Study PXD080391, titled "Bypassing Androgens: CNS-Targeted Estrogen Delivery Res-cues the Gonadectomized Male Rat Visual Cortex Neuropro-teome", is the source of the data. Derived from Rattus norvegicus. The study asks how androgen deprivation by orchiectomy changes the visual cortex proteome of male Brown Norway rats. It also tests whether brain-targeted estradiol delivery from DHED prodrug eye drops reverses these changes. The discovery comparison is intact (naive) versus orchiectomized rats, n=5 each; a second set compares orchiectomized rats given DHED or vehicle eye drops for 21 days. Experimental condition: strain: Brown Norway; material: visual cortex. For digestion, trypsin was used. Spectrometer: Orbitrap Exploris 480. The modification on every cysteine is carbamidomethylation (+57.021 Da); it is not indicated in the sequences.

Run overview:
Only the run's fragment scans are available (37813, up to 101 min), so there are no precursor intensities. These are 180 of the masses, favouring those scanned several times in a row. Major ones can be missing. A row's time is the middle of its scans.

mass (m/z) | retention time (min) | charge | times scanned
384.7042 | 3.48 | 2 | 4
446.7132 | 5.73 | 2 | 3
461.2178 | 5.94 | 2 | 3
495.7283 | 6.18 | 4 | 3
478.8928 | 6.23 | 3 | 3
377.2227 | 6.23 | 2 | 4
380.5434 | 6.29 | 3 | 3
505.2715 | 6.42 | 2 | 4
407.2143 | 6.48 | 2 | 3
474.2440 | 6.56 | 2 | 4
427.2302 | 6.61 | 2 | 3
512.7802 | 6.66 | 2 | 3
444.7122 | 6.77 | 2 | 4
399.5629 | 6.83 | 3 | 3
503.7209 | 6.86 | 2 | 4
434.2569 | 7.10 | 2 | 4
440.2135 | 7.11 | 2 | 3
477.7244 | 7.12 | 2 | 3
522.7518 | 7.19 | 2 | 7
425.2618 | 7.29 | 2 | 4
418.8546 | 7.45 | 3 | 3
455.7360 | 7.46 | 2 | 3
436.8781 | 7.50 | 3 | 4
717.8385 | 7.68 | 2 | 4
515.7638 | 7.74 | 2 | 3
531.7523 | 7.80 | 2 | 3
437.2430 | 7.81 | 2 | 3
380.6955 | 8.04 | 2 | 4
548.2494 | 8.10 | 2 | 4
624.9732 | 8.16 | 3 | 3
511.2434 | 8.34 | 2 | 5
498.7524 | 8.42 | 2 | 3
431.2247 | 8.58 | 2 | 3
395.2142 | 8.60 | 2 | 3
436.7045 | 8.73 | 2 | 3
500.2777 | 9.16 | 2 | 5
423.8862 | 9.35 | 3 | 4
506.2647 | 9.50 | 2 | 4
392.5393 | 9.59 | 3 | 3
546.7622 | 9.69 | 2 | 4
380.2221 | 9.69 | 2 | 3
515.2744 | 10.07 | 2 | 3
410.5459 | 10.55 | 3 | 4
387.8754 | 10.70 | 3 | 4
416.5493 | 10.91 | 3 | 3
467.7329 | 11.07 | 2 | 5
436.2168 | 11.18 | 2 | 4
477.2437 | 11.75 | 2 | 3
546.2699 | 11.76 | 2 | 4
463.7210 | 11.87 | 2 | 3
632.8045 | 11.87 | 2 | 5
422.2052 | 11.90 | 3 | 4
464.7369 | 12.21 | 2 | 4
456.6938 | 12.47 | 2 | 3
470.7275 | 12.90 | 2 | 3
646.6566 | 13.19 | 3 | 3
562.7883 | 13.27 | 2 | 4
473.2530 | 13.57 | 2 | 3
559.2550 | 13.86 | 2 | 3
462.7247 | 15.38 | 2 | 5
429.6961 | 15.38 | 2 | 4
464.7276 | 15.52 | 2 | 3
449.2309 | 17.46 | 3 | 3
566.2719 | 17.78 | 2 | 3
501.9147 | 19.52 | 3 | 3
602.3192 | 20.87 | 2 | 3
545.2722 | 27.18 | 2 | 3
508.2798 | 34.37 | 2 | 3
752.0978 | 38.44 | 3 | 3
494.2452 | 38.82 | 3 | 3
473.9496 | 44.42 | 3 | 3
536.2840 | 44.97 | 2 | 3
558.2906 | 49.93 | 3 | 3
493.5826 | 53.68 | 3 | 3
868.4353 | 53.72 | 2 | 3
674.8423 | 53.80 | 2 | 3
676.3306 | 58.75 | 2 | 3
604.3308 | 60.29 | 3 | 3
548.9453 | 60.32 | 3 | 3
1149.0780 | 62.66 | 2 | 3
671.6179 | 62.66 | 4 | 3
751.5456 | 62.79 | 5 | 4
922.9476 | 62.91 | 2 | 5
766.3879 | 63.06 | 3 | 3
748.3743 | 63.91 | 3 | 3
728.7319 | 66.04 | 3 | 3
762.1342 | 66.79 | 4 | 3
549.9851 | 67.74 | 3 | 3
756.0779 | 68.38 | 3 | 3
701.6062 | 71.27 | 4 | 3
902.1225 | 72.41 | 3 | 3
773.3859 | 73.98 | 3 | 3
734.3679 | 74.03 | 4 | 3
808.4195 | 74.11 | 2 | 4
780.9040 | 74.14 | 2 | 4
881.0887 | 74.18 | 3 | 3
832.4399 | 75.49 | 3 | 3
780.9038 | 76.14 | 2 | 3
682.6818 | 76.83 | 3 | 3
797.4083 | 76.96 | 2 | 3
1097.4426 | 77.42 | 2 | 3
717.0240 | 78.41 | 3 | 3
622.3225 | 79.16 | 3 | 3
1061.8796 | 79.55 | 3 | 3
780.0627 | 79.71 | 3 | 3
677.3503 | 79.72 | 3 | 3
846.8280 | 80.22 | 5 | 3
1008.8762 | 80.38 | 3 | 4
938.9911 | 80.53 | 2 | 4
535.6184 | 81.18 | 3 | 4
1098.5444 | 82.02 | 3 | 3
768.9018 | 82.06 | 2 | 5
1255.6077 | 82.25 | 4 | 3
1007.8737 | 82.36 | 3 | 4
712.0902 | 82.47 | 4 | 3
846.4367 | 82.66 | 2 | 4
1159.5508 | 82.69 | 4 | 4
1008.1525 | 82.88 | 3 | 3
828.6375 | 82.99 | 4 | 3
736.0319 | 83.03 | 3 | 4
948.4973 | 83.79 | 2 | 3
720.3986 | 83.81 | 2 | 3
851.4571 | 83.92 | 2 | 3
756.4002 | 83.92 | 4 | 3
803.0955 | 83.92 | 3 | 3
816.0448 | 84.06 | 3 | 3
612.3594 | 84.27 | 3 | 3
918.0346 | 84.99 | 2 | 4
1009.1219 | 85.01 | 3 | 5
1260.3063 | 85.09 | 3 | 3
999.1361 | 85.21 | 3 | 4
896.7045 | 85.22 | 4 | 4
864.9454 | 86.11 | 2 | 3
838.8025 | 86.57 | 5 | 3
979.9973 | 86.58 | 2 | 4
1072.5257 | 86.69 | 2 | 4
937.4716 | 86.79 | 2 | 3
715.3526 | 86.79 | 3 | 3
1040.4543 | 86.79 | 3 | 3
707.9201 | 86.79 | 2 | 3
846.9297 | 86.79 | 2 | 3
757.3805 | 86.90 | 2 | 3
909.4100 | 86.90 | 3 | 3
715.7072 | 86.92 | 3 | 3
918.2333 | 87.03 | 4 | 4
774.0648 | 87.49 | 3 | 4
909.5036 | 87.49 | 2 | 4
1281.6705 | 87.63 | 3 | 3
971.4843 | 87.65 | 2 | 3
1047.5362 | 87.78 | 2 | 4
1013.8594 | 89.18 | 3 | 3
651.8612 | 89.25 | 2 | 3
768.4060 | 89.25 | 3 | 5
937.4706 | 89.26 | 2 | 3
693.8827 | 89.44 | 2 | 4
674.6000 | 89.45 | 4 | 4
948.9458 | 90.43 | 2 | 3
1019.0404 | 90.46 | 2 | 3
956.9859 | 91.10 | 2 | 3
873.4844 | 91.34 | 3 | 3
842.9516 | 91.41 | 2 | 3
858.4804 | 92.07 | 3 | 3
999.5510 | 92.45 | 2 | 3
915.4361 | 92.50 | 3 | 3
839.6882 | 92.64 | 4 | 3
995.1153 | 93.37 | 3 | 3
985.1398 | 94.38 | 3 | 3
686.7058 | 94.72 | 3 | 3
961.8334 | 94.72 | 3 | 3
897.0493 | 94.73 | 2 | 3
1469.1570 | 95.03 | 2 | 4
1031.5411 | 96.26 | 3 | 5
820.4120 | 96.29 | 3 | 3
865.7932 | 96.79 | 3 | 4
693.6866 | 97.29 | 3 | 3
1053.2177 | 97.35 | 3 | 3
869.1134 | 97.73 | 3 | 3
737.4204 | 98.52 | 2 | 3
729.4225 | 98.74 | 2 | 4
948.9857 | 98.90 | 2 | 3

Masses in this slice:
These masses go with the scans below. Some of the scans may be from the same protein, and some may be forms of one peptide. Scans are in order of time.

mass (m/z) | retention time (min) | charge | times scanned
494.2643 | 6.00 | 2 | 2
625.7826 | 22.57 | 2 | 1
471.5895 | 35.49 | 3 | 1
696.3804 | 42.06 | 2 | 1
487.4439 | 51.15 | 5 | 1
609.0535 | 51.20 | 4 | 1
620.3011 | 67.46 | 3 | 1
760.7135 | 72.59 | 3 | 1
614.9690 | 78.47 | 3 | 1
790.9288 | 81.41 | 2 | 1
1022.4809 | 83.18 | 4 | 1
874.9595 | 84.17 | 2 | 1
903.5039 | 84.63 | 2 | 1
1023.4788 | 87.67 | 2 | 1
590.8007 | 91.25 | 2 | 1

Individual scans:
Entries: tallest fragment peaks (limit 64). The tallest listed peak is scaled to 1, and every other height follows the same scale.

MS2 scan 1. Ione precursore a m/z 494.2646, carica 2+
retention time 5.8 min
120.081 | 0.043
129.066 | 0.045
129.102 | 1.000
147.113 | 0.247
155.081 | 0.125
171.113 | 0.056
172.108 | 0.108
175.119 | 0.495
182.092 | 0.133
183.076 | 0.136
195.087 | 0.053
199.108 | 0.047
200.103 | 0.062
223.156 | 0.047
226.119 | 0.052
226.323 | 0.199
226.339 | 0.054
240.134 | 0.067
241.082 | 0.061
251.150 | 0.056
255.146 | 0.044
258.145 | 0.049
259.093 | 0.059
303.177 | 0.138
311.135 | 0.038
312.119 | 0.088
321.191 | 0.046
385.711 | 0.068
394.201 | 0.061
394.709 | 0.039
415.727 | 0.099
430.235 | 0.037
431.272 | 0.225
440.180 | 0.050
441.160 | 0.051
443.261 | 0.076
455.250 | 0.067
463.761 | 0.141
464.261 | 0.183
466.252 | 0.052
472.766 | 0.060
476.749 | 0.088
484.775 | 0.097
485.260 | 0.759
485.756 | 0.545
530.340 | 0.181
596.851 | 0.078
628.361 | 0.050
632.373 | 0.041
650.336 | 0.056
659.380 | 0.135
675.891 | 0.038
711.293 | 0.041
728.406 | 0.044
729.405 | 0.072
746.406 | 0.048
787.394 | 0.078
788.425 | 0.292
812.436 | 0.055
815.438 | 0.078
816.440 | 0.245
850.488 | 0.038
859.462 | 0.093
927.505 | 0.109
Fragment assignments: 485.260 parent-H2O++, 485.756 parent-NH3++, 175.119 y1, 788.425 y6, 431.272 y3, 530.340 y4, 303.177 y2, 183.076 b2-NH3, 659.380 y5, 182.092 b2-H2O, 172.108 a2, 859.462 y7, 312.119 b3-NH3, 385.711 y6-H2O++, 200.103 b2, 241.082 internal-EE-H2O, 259.093 internal-EE, 441.160 b4-NH3, 440.180 b4-H2O, 321.191 y5-H2O++, 311.135 b3-H2O, 430.235 y7++
ID: QAEEVKQR (confident, 99%)

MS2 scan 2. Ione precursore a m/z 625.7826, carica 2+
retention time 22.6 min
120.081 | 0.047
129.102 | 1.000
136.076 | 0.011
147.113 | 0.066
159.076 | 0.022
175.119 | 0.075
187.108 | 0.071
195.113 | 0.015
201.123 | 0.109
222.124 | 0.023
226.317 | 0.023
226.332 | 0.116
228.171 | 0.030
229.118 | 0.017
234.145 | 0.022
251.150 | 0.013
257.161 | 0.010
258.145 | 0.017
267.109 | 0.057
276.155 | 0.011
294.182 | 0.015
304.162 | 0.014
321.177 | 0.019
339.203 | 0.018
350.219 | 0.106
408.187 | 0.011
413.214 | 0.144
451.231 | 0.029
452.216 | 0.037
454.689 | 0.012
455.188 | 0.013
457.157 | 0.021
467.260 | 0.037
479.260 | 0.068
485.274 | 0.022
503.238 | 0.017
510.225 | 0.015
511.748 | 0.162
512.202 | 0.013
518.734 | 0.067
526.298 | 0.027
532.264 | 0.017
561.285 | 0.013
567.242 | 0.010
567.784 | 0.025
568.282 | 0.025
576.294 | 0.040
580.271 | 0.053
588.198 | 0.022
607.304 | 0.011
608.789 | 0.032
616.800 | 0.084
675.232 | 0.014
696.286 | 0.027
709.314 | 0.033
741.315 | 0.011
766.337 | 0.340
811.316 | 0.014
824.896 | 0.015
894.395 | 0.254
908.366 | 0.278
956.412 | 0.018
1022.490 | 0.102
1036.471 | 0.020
Fragment assignments: 129.102 y1-H2O, 908.366 y8, 187.108 a2, 518.734 y9++, 147.113 y1, 452.216 y4, 696.286 y6, 234.145 y2, 321.177 y3, 510.225 y9-NH3++, 811.316 y7, 455.188 y8++ 13C, 454.689 y8++, 567.242 y5
ID: DVKPDEDMSSK (confident, 99%)
Apparently also in the isolation window: EVKQGEEFER [z=2] - 175.119 y1, 229.118 b2, 304.162 y2, 451.231 y3, 485.274 b4, 580.271 y4, 709.314 y5, 766.337 y6, 894.395 y7, 1022.490 y8

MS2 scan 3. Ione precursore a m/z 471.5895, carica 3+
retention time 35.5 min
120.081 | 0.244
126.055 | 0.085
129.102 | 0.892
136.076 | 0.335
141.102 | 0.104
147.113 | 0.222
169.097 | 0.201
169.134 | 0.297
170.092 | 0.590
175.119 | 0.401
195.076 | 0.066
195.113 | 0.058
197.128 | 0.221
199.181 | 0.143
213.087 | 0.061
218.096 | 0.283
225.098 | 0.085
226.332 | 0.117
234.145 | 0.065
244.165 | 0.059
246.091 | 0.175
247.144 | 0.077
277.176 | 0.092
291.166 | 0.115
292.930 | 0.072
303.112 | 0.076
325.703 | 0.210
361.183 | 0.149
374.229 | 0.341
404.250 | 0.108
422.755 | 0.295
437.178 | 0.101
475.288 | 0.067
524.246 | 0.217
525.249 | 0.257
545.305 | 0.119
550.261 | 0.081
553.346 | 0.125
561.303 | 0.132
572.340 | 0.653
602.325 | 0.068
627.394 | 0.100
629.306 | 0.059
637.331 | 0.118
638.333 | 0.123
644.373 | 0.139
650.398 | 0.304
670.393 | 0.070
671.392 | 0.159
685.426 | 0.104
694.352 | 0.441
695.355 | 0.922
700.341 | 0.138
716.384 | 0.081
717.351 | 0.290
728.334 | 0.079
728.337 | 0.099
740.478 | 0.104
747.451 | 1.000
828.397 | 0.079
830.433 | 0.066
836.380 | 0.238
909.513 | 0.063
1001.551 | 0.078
Fragment assignments: 129.102 y1-H2O, 572.340 y6, 136.076 Y immonium, 147.113 y1, 700.341 a6, 561.303 y11++, 291.166 y3, 404.250 y4, 685.426 y7, 728.337 b6, 475.288 y5, 234.145 y2, 909.513 y9, 195.113 b3++
ID: KYPDSHLPALGSK (confident, 99%)
Apparently also in the isolation window: NMGLYGER [z=2] - 175.119 y1, 246.091 b2, 303.112 b3, 361.183 y3, 524.246 y4, 637.331 y5, 694.352 y6

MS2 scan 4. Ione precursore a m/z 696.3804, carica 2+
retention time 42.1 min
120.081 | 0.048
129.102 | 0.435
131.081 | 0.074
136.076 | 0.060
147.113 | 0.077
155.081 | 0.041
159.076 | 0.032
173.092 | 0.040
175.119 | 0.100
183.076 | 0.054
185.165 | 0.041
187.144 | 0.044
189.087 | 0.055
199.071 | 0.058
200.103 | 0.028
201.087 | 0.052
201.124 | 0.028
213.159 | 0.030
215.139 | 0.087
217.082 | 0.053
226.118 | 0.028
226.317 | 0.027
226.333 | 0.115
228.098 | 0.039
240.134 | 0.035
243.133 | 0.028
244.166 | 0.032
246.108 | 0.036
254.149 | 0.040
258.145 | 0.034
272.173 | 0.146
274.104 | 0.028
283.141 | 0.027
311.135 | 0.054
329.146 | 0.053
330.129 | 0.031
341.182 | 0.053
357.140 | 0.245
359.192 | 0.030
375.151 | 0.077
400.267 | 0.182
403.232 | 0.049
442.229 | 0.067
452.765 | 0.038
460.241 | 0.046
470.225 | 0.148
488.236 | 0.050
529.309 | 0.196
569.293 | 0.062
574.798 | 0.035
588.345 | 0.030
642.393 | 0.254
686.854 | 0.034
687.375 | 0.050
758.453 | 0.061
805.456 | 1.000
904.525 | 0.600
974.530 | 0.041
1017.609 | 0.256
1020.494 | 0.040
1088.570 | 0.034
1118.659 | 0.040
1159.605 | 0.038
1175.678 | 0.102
Fragment assignments: 805.456 y6, 904.525 y7, 1017.609 y8, 642.393 y5, 357.140 b4-H2O, 529.309 y4, 400.267 y3, 470.225 b5-H2O, 272.173 y2, 1175.678 y10, 175.119 y1, 215.139 internal-TL, 375.151 b4, 131.081 internal-GT-CO, 569.293 b6-H2O, 136.076 Y immonium, 199.071 b2-H2O, 189.087 a2, 217.082 b2, 687.375 parent-H2O++, 488.236 b5, 403.232 y6++, 460.241 a5, 187.144 internal-TL-CO, 185.165 internal-LV-CO, 1118.659 y9, 452.765 y7++, 246.108 a3, 240.134 internal-EK-H2O, 258.145 internal-EK, 159.076 internal-GT, 213.159 internal-LV, 359.192 internal-SGTL, 588.345 y10++, 274.104 b3, 243.133 internal-IE
ID: ESGTLVYIEKPR (confident, 99%)

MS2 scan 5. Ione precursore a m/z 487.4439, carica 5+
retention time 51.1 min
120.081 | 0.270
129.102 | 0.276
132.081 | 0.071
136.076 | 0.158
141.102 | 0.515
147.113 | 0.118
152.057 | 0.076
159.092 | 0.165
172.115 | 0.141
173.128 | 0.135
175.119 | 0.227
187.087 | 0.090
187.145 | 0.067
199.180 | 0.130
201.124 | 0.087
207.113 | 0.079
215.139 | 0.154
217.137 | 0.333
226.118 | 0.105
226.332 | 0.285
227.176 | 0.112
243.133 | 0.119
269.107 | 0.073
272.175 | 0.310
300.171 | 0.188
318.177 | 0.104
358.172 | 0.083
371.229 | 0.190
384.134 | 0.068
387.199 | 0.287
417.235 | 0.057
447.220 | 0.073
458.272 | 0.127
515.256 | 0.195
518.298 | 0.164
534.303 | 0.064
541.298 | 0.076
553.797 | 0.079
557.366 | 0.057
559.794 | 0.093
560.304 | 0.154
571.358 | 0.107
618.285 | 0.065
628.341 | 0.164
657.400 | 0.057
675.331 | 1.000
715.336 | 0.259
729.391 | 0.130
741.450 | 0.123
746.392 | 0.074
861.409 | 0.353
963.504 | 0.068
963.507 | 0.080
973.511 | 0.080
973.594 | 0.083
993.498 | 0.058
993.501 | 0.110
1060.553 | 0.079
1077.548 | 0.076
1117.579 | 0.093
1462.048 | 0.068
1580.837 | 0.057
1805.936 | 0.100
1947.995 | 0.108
Fragment assignments: 217.137 a2, 387.199 y3, 175.119 y1, 515.256 y4, 628.341 y5, 729.391 y6, 1805.936 y16, 1117.579 y10, 1060.553 y9, 963.504 y8, 1580.837 y14
ID: MIDMHPQLNVHGPPHTLQPDR (confident, 99%)

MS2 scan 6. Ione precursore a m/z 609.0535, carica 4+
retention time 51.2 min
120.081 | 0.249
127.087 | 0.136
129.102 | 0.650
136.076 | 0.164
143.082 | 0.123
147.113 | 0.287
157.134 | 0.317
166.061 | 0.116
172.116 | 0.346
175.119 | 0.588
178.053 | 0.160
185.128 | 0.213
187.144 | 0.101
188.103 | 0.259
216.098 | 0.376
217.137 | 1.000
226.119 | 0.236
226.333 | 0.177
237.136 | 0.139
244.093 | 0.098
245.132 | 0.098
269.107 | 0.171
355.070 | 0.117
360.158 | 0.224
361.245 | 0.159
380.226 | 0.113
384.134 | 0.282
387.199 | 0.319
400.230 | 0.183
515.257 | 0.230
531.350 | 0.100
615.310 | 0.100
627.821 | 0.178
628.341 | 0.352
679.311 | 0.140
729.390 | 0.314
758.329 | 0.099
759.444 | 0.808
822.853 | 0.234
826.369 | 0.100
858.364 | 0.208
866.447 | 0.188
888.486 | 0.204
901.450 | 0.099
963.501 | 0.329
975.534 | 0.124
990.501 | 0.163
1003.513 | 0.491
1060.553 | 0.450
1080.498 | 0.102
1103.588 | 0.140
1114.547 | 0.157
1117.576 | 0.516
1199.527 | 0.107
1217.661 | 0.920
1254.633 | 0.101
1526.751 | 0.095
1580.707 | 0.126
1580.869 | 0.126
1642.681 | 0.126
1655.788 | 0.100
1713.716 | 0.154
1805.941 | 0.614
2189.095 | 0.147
The same neutral mass as scan 5, in a different charge state and at about the same time. Shared peaks include scan 5's y3, y4, y5, y6, y8, y9, y10 and y16.
Fragment assignments: 217.137 a2, 1805.941 y16, 175.119 y1, 1117.576 y10, 1060.553 y9, 628.341 y5, 963.501 y8, 387.199 y3, 729.390 y6, 384.134 internal-DMH, 515.257 y4, 360.158 b3, 866.447 y7, 627.821 y11++, 1080.498 b9, 1254.633 y11, 245.132 b2
ID: MIDMHPQLNVHGPPHTLQPDR (confident, 99%)
Apparently also in the isolation window: NTDEPMGITLK [z=2] - 147.113 y1, 216.098 b2, 361.245 y3, 531.350 y5, 759.444 y7, 858.364 b8, 888.486 y8, 1003.513 y9

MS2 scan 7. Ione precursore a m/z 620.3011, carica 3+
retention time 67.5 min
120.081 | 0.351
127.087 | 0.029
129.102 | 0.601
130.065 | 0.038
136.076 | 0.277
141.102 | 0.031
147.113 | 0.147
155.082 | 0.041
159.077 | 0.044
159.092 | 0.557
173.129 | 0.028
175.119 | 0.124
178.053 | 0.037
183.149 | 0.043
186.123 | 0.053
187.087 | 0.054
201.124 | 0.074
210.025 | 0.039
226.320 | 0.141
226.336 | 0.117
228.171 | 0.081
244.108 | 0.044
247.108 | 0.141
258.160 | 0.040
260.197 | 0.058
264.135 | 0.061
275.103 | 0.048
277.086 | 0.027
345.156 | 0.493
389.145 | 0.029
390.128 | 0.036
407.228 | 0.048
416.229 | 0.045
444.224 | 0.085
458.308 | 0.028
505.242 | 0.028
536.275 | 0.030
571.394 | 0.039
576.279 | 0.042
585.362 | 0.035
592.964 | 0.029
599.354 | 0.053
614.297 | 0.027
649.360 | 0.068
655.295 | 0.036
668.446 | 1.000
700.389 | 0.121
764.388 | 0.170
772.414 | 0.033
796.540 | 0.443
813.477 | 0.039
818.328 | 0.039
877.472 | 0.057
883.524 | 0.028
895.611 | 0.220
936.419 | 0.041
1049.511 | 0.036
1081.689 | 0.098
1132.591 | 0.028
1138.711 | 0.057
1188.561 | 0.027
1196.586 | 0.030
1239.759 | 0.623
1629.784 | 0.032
Fragment assignments: 129.102 y1-H2O, 120.081 F immonium, 136.076 Y immonium, 764.388 y6, 147.113 y1, 700.389 y6-CH4SO, 649.360 y5, 264.135 a2, 260.197 y2, 877.472 y7, 275.103 b2-NH3, 813.477 y7-CH4SO, 818.328 b8-NH3, 390.128 b3-NH3, 585.362 y5-CH4SO, 536.275 y4, 1196.586 y10, 389.145 b3-H2O, 1132.591 y10-CH4SO, 614.297 parent-H2O+++
ID: QYDAGKDGFIDLM(+15.99)ELK (fairly confident, 90%)

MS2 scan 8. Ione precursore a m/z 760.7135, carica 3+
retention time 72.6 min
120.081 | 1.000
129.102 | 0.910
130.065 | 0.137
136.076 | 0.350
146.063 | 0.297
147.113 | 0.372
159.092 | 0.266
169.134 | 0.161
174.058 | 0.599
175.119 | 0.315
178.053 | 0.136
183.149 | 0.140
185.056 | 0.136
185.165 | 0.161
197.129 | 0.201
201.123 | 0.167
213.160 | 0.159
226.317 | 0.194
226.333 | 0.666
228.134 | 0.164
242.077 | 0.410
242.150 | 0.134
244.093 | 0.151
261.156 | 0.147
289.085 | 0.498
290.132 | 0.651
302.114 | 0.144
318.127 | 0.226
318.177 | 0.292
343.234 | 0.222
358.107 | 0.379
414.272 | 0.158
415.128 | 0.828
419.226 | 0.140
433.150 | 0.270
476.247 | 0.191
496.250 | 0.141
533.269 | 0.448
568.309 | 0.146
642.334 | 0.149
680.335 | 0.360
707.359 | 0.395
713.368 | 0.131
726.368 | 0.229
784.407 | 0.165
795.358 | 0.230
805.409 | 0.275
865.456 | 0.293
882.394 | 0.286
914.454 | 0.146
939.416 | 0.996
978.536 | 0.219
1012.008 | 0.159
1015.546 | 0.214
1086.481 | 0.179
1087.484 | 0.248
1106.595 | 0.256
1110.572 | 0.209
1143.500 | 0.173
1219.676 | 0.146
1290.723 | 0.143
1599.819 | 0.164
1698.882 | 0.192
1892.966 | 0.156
Fragment assignments: no assignments
ID: unassigned
A peptide near this m/z would explain some peaks: MWDLNSNQAIQIAQHDAPVK [z=3] - 147.113 y1, 318.127 b2, 343.234 y3, 414.272 y4, 865.456 y8, 978.536 y9, 1106.595 y10, 1219.676 y11, 1290.723 y12

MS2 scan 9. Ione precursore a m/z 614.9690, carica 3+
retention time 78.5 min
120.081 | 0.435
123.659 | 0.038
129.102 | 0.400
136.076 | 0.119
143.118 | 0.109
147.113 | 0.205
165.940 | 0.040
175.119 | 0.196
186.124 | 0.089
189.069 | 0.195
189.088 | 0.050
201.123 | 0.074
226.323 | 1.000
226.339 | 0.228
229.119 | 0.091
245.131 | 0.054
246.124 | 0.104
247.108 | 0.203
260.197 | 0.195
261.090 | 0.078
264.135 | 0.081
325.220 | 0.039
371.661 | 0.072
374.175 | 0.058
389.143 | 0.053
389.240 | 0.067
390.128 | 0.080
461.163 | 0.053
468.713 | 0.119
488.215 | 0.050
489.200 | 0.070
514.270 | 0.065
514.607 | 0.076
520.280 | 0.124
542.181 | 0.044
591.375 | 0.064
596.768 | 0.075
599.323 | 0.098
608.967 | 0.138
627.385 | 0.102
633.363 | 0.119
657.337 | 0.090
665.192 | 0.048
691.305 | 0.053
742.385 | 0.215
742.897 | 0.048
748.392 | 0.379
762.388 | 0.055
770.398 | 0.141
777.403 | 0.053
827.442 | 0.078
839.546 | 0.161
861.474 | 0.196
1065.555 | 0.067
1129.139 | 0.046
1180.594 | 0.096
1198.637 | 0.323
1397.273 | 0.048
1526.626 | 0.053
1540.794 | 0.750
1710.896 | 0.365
Relative to scan 7, the neutral mass is about 16.00 Da lighter. Shared peaks include that scan's y1 and y2. Shifted by that mass: that scan's y4 to 520.280, y5 to 633.363, y6 to 748.392, y7 to 861.474, y10 to 1180.594.
Fragment assignments: 120.081 F immonium, 129.102 y1-H2O, 748.392 y6, 147.113 y1, 861.474 y7, 260.197 y2, 608.967 parent-H2O+++, 520.280 y4, 136.076 Y immonium, 633.363 y5, 1180.594 y10, 264.135 a2, 390.128 b3-NH3, 596.768 b11-H2O++, 489.200 internal-DLME, 1065.555 y9, 389.240 y3, 374.175 internal-LME, 389.143 b3-H2O, 461.163 b4-NH3
ID: QYDAGKDGFIDLMELK (confident, 99%)

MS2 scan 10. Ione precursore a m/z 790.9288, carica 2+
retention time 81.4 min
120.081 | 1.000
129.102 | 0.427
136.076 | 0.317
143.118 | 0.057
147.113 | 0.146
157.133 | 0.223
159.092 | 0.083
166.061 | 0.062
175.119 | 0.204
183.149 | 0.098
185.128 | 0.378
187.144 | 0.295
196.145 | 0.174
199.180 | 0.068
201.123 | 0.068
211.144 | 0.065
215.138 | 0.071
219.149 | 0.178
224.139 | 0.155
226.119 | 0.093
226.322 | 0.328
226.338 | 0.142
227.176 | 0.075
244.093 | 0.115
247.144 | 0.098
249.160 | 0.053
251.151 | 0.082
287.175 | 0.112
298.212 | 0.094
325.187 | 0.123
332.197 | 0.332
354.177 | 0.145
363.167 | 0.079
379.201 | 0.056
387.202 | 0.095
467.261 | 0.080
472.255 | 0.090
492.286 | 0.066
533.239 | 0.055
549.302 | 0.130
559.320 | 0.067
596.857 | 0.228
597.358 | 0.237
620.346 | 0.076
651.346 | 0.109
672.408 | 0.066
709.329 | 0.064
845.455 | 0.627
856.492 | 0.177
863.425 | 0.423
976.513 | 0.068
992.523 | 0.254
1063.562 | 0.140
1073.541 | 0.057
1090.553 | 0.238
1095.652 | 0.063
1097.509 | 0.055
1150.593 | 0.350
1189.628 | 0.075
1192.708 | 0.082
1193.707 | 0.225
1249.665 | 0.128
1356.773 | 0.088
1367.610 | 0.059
Fragment assignments: 120.081 F immonium, 845.455 y7, 129.102 y1-H2O, 185.128 b2, 1150.593 y10, 332.197 b3, 992.523 y8, 157.133 a2, 147.113 y1, 354.177 internal-PQQ, 1063.562 y9, 1249.665 y11, 467.261 internal-PQQL, 620.346 y5, 492.286 y4, 379.201 y3
ID: ALFVSAFPQQLTMK (confident, 99%)
Apparently also in the isolation window: ADGFVNLPDFTVER [z=2] - 175.119 y1, 244.093 b3, 651.346 y5, 863.425 y7, 976.513 y8, 1090.553 y9, 1189.628 y10

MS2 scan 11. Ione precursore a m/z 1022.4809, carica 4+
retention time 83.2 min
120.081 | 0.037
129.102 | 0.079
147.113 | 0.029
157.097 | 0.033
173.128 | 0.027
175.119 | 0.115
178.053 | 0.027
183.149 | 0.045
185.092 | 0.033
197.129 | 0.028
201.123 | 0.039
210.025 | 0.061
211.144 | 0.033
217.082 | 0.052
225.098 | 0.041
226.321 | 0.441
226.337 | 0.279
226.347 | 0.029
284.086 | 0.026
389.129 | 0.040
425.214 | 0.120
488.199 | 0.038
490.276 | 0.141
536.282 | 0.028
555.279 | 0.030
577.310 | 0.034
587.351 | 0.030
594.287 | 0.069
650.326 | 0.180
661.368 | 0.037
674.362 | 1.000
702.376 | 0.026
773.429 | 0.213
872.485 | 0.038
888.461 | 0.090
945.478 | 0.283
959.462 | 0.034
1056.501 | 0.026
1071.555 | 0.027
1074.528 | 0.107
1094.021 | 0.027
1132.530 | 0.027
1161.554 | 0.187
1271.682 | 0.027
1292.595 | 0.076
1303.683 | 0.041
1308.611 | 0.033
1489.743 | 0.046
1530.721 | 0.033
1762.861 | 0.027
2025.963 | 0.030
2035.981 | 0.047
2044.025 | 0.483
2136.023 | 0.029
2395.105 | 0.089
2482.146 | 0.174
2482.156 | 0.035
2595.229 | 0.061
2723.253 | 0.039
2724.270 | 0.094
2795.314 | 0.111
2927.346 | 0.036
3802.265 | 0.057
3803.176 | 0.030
Fragment assignments: 674.362 y6, 945.478 y9, 773.429 y7, 1161.554 y11, 650.326 b6, 2482.146 b24, 490.276 y4, 425.214 b4, 175.119 y1, 2795.314 b27, 1074.528 y10, 2724.270 b26, 888.461 y8, 2395.105 b23, 1292.595 y12, 594.287 internal-PPNLGD, 2595.229 b25, 217.082 internal-SE, 225.098 internal-SH, 389.129 internal-SEGD, 201.123 b2, 120.081 F immonium, 577.310 y5, 185.092 internal-SP, 157.097 internal-SP-CO, 2136.023 b20, 197.129 internal-PV, 536.282 b10++, 1071.555 b10, 173.128 a2, 1056.501 y10-H2O
ID: LSHSPQPPNLGDPVEHLSETSGDSLEAMSEGDVPSPFAR (confident, 99%)

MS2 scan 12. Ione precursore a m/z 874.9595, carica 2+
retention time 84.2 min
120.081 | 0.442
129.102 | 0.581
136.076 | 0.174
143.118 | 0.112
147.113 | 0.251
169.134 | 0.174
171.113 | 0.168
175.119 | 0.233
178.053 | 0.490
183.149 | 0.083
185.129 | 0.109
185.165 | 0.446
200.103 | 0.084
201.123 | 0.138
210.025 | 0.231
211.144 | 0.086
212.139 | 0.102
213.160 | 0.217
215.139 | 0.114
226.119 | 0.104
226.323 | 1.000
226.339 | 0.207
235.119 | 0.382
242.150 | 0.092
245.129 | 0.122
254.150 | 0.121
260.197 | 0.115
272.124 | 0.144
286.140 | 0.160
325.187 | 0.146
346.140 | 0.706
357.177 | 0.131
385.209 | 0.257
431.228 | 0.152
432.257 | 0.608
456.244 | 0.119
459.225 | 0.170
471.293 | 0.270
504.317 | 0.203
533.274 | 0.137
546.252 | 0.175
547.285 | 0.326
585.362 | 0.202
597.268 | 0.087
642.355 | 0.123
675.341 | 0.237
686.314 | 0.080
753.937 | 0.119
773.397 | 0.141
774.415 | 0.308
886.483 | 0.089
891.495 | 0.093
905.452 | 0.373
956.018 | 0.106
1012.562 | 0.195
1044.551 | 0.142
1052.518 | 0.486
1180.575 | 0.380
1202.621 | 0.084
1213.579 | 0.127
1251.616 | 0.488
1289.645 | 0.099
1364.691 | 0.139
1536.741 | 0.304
Fragment assignments: no assignments
ID: no peptide assigned

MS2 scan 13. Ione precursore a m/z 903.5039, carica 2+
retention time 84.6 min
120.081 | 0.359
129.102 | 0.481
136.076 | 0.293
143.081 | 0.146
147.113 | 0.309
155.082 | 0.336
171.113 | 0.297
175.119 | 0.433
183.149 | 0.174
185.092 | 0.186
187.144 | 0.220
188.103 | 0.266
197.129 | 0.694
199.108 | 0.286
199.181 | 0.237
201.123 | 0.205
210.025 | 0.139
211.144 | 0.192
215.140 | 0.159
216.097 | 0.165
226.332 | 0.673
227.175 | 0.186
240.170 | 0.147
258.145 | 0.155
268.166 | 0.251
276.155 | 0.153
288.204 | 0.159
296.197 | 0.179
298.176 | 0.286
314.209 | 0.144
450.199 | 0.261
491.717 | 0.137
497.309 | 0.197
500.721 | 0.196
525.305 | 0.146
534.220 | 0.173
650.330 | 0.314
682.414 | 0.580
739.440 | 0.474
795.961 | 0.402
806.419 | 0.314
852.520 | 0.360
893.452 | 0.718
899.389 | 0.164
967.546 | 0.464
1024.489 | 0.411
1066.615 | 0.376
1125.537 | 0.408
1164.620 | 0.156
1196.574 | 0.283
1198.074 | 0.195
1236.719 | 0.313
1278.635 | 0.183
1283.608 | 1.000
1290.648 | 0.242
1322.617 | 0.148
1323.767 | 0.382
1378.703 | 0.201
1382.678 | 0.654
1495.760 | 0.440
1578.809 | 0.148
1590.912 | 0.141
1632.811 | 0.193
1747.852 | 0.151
Fragment assignments: 682.414 y6, 129.102 y1-H2O, 739.440 y7, 967.546 y9, 795.961 y16++, 1066.615 y10, 852.520 y8, 1236.719 y12, 147.113 y1, 188.103 a2, 268.166 internal-PGL, 216.097 b2, 258.145 y2-H2O, 276.155 y2, 525.305 internal-PGLSGL, 1590.912 y16
ID: NTPGLSGLVDLGPPLVEK (confident, 99%)

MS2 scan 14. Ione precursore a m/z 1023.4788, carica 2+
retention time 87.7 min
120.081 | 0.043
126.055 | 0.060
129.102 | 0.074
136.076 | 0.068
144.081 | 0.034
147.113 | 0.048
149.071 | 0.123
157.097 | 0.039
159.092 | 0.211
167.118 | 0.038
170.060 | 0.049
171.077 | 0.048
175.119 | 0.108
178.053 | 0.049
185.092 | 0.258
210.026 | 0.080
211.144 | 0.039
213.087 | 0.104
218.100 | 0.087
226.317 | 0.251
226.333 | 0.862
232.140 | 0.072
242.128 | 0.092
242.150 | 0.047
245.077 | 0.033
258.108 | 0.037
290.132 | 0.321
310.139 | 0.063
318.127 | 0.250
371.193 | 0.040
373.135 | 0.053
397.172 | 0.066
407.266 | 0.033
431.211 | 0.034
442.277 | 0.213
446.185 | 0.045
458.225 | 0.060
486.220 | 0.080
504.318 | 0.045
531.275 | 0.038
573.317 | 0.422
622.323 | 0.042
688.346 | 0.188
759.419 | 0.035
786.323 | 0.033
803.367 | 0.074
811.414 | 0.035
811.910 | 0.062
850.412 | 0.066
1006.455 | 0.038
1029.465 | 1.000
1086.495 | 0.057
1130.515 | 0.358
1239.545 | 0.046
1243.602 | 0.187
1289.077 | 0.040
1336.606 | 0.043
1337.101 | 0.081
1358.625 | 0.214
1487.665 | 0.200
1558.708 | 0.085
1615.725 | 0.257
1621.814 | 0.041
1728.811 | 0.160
Fragment assignments: 1029.465 y9, 573.317 y5, 1130.515 y10, 290.132 a2, 1615.725 y15, 318.127 b2, 1358.625 y12, 442.277 y4, 159.092 W immonium, 1487.665 y13, 688.346 y6, 1243.602 y11, 1728.811 y16, 175.119 y1, 1558.708 y14, 803.367 y7, 232.140 y2, 373.135 internal-GAED, 242.150 internal-LGA, 371.193 internal-LGAE, 211.144 internal-PI, 258.108 internal-GAE, 431.211 b3, 245.077 internal-ED
ID: WMLGAEDLTPEDDMPIGR (fairly confident, 90%)

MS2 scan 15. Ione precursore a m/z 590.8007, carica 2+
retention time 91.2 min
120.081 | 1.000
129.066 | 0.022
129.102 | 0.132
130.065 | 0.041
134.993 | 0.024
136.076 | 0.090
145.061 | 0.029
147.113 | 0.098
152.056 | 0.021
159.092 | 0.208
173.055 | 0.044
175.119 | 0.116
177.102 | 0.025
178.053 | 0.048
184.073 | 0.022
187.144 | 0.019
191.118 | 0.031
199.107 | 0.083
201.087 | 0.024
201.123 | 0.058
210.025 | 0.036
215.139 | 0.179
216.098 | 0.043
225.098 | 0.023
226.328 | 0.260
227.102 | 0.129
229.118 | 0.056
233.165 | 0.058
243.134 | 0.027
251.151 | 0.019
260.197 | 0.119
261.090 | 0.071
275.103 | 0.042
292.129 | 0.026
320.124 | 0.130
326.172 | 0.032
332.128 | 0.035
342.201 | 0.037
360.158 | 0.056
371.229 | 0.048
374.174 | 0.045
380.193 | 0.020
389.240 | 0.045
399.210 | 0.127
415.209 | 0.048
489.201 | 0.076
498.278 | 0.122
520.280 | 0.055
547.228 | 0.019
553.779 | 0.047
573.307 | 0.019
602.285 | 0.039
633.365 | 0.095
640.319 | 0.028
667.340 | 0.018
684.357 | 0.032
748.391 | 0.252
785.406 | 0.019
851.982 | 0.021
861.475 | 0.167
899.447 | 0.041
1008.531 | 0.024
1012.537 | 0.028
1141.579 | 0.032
Relative to scan 9, the neutral mass is about 662.30 Da lighter. Recurring here: that scan's y1, y2, y3, y4, y5, y6 and y7.
Fragment assignments: 120.081 F immonium, 748.391 y6, 215.139 internal-EL-CO, 861.475 y7, 129.102 y1-H2O, 320.124 b3, 260.197 y2, 147.113 y1, 633.365 y5, 489.201 internal-DLME, 261.090 internal-ME, 201.123 internal-ID-CO, 360.158 internal-DLM, 229.118 internal-ID, 520.280 y4, 371.229 y3-H2O, 374.174 internal-LME, 389.240 y3, 173.055 b2, 342.201 internal-IDL, 145.061 a2, 243.134 internal-EL, 292.129 a3
ID: DGFIDLMELK (confident, 99%)

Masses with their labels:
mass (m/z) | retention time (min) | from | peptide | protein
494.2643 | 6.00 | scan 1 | QAEEVKQR | Efhd2
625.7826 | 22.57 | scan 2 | DVKPDEDMSSK | Etl4
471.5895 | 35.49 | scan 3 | KYPDSHLPALGSK | Etl4
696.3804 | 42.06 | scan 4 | ESGTLVYIEKPR | Etl4
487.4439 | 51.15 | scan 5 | MIDMHPQLNVHGPPHTLQPDR | Etl4
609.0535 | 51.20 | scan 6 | MIDMHPQLNVHGPPHTLQPDR | Etl4
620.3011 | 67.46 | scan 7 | QYDAGKDGFIDLM(+15.99)ELK | Efhd2
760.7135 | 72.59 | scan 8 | unknown | -
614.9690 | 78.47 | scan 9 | QYDAGKDGFIDLMELK | Efhd2
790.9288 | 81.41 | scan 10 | ALFVSAFPQQLTMK | Etl4
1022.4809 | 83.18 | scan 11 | LSHSPQPPNLGDPVEHLSETSGDSLEAMSEGDVPSPFAR | Etl4
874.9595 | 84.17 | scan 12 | unknown | -
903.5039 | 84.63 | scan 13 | NTPGLSGLVDLGPPLVEK | Etl4
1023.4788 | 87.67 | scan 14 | WMLGAEDLTPEDDMPIGR | Ptprd
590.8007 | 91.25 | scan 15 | DGFIDLMELK | Efhd2

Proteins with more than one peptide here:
- Scans 1, 7, 9 and 15: 3 peptides of EF-hand domain-containing protein D2 (Efhd2, Q4FZY0). These scans cover residues 102-117 and 220-227 of its 239 residues.
- Scans 2, 3, 4, 5, 6, 10, 11 and 13: 7 peptides of Enhancer trap locus 4 (Etl4, A0A8I6GEH8). These scans cover residues 176-214, 264-277, 424-434, 509-521, 535-555 and 566-595 of its 1992 residues.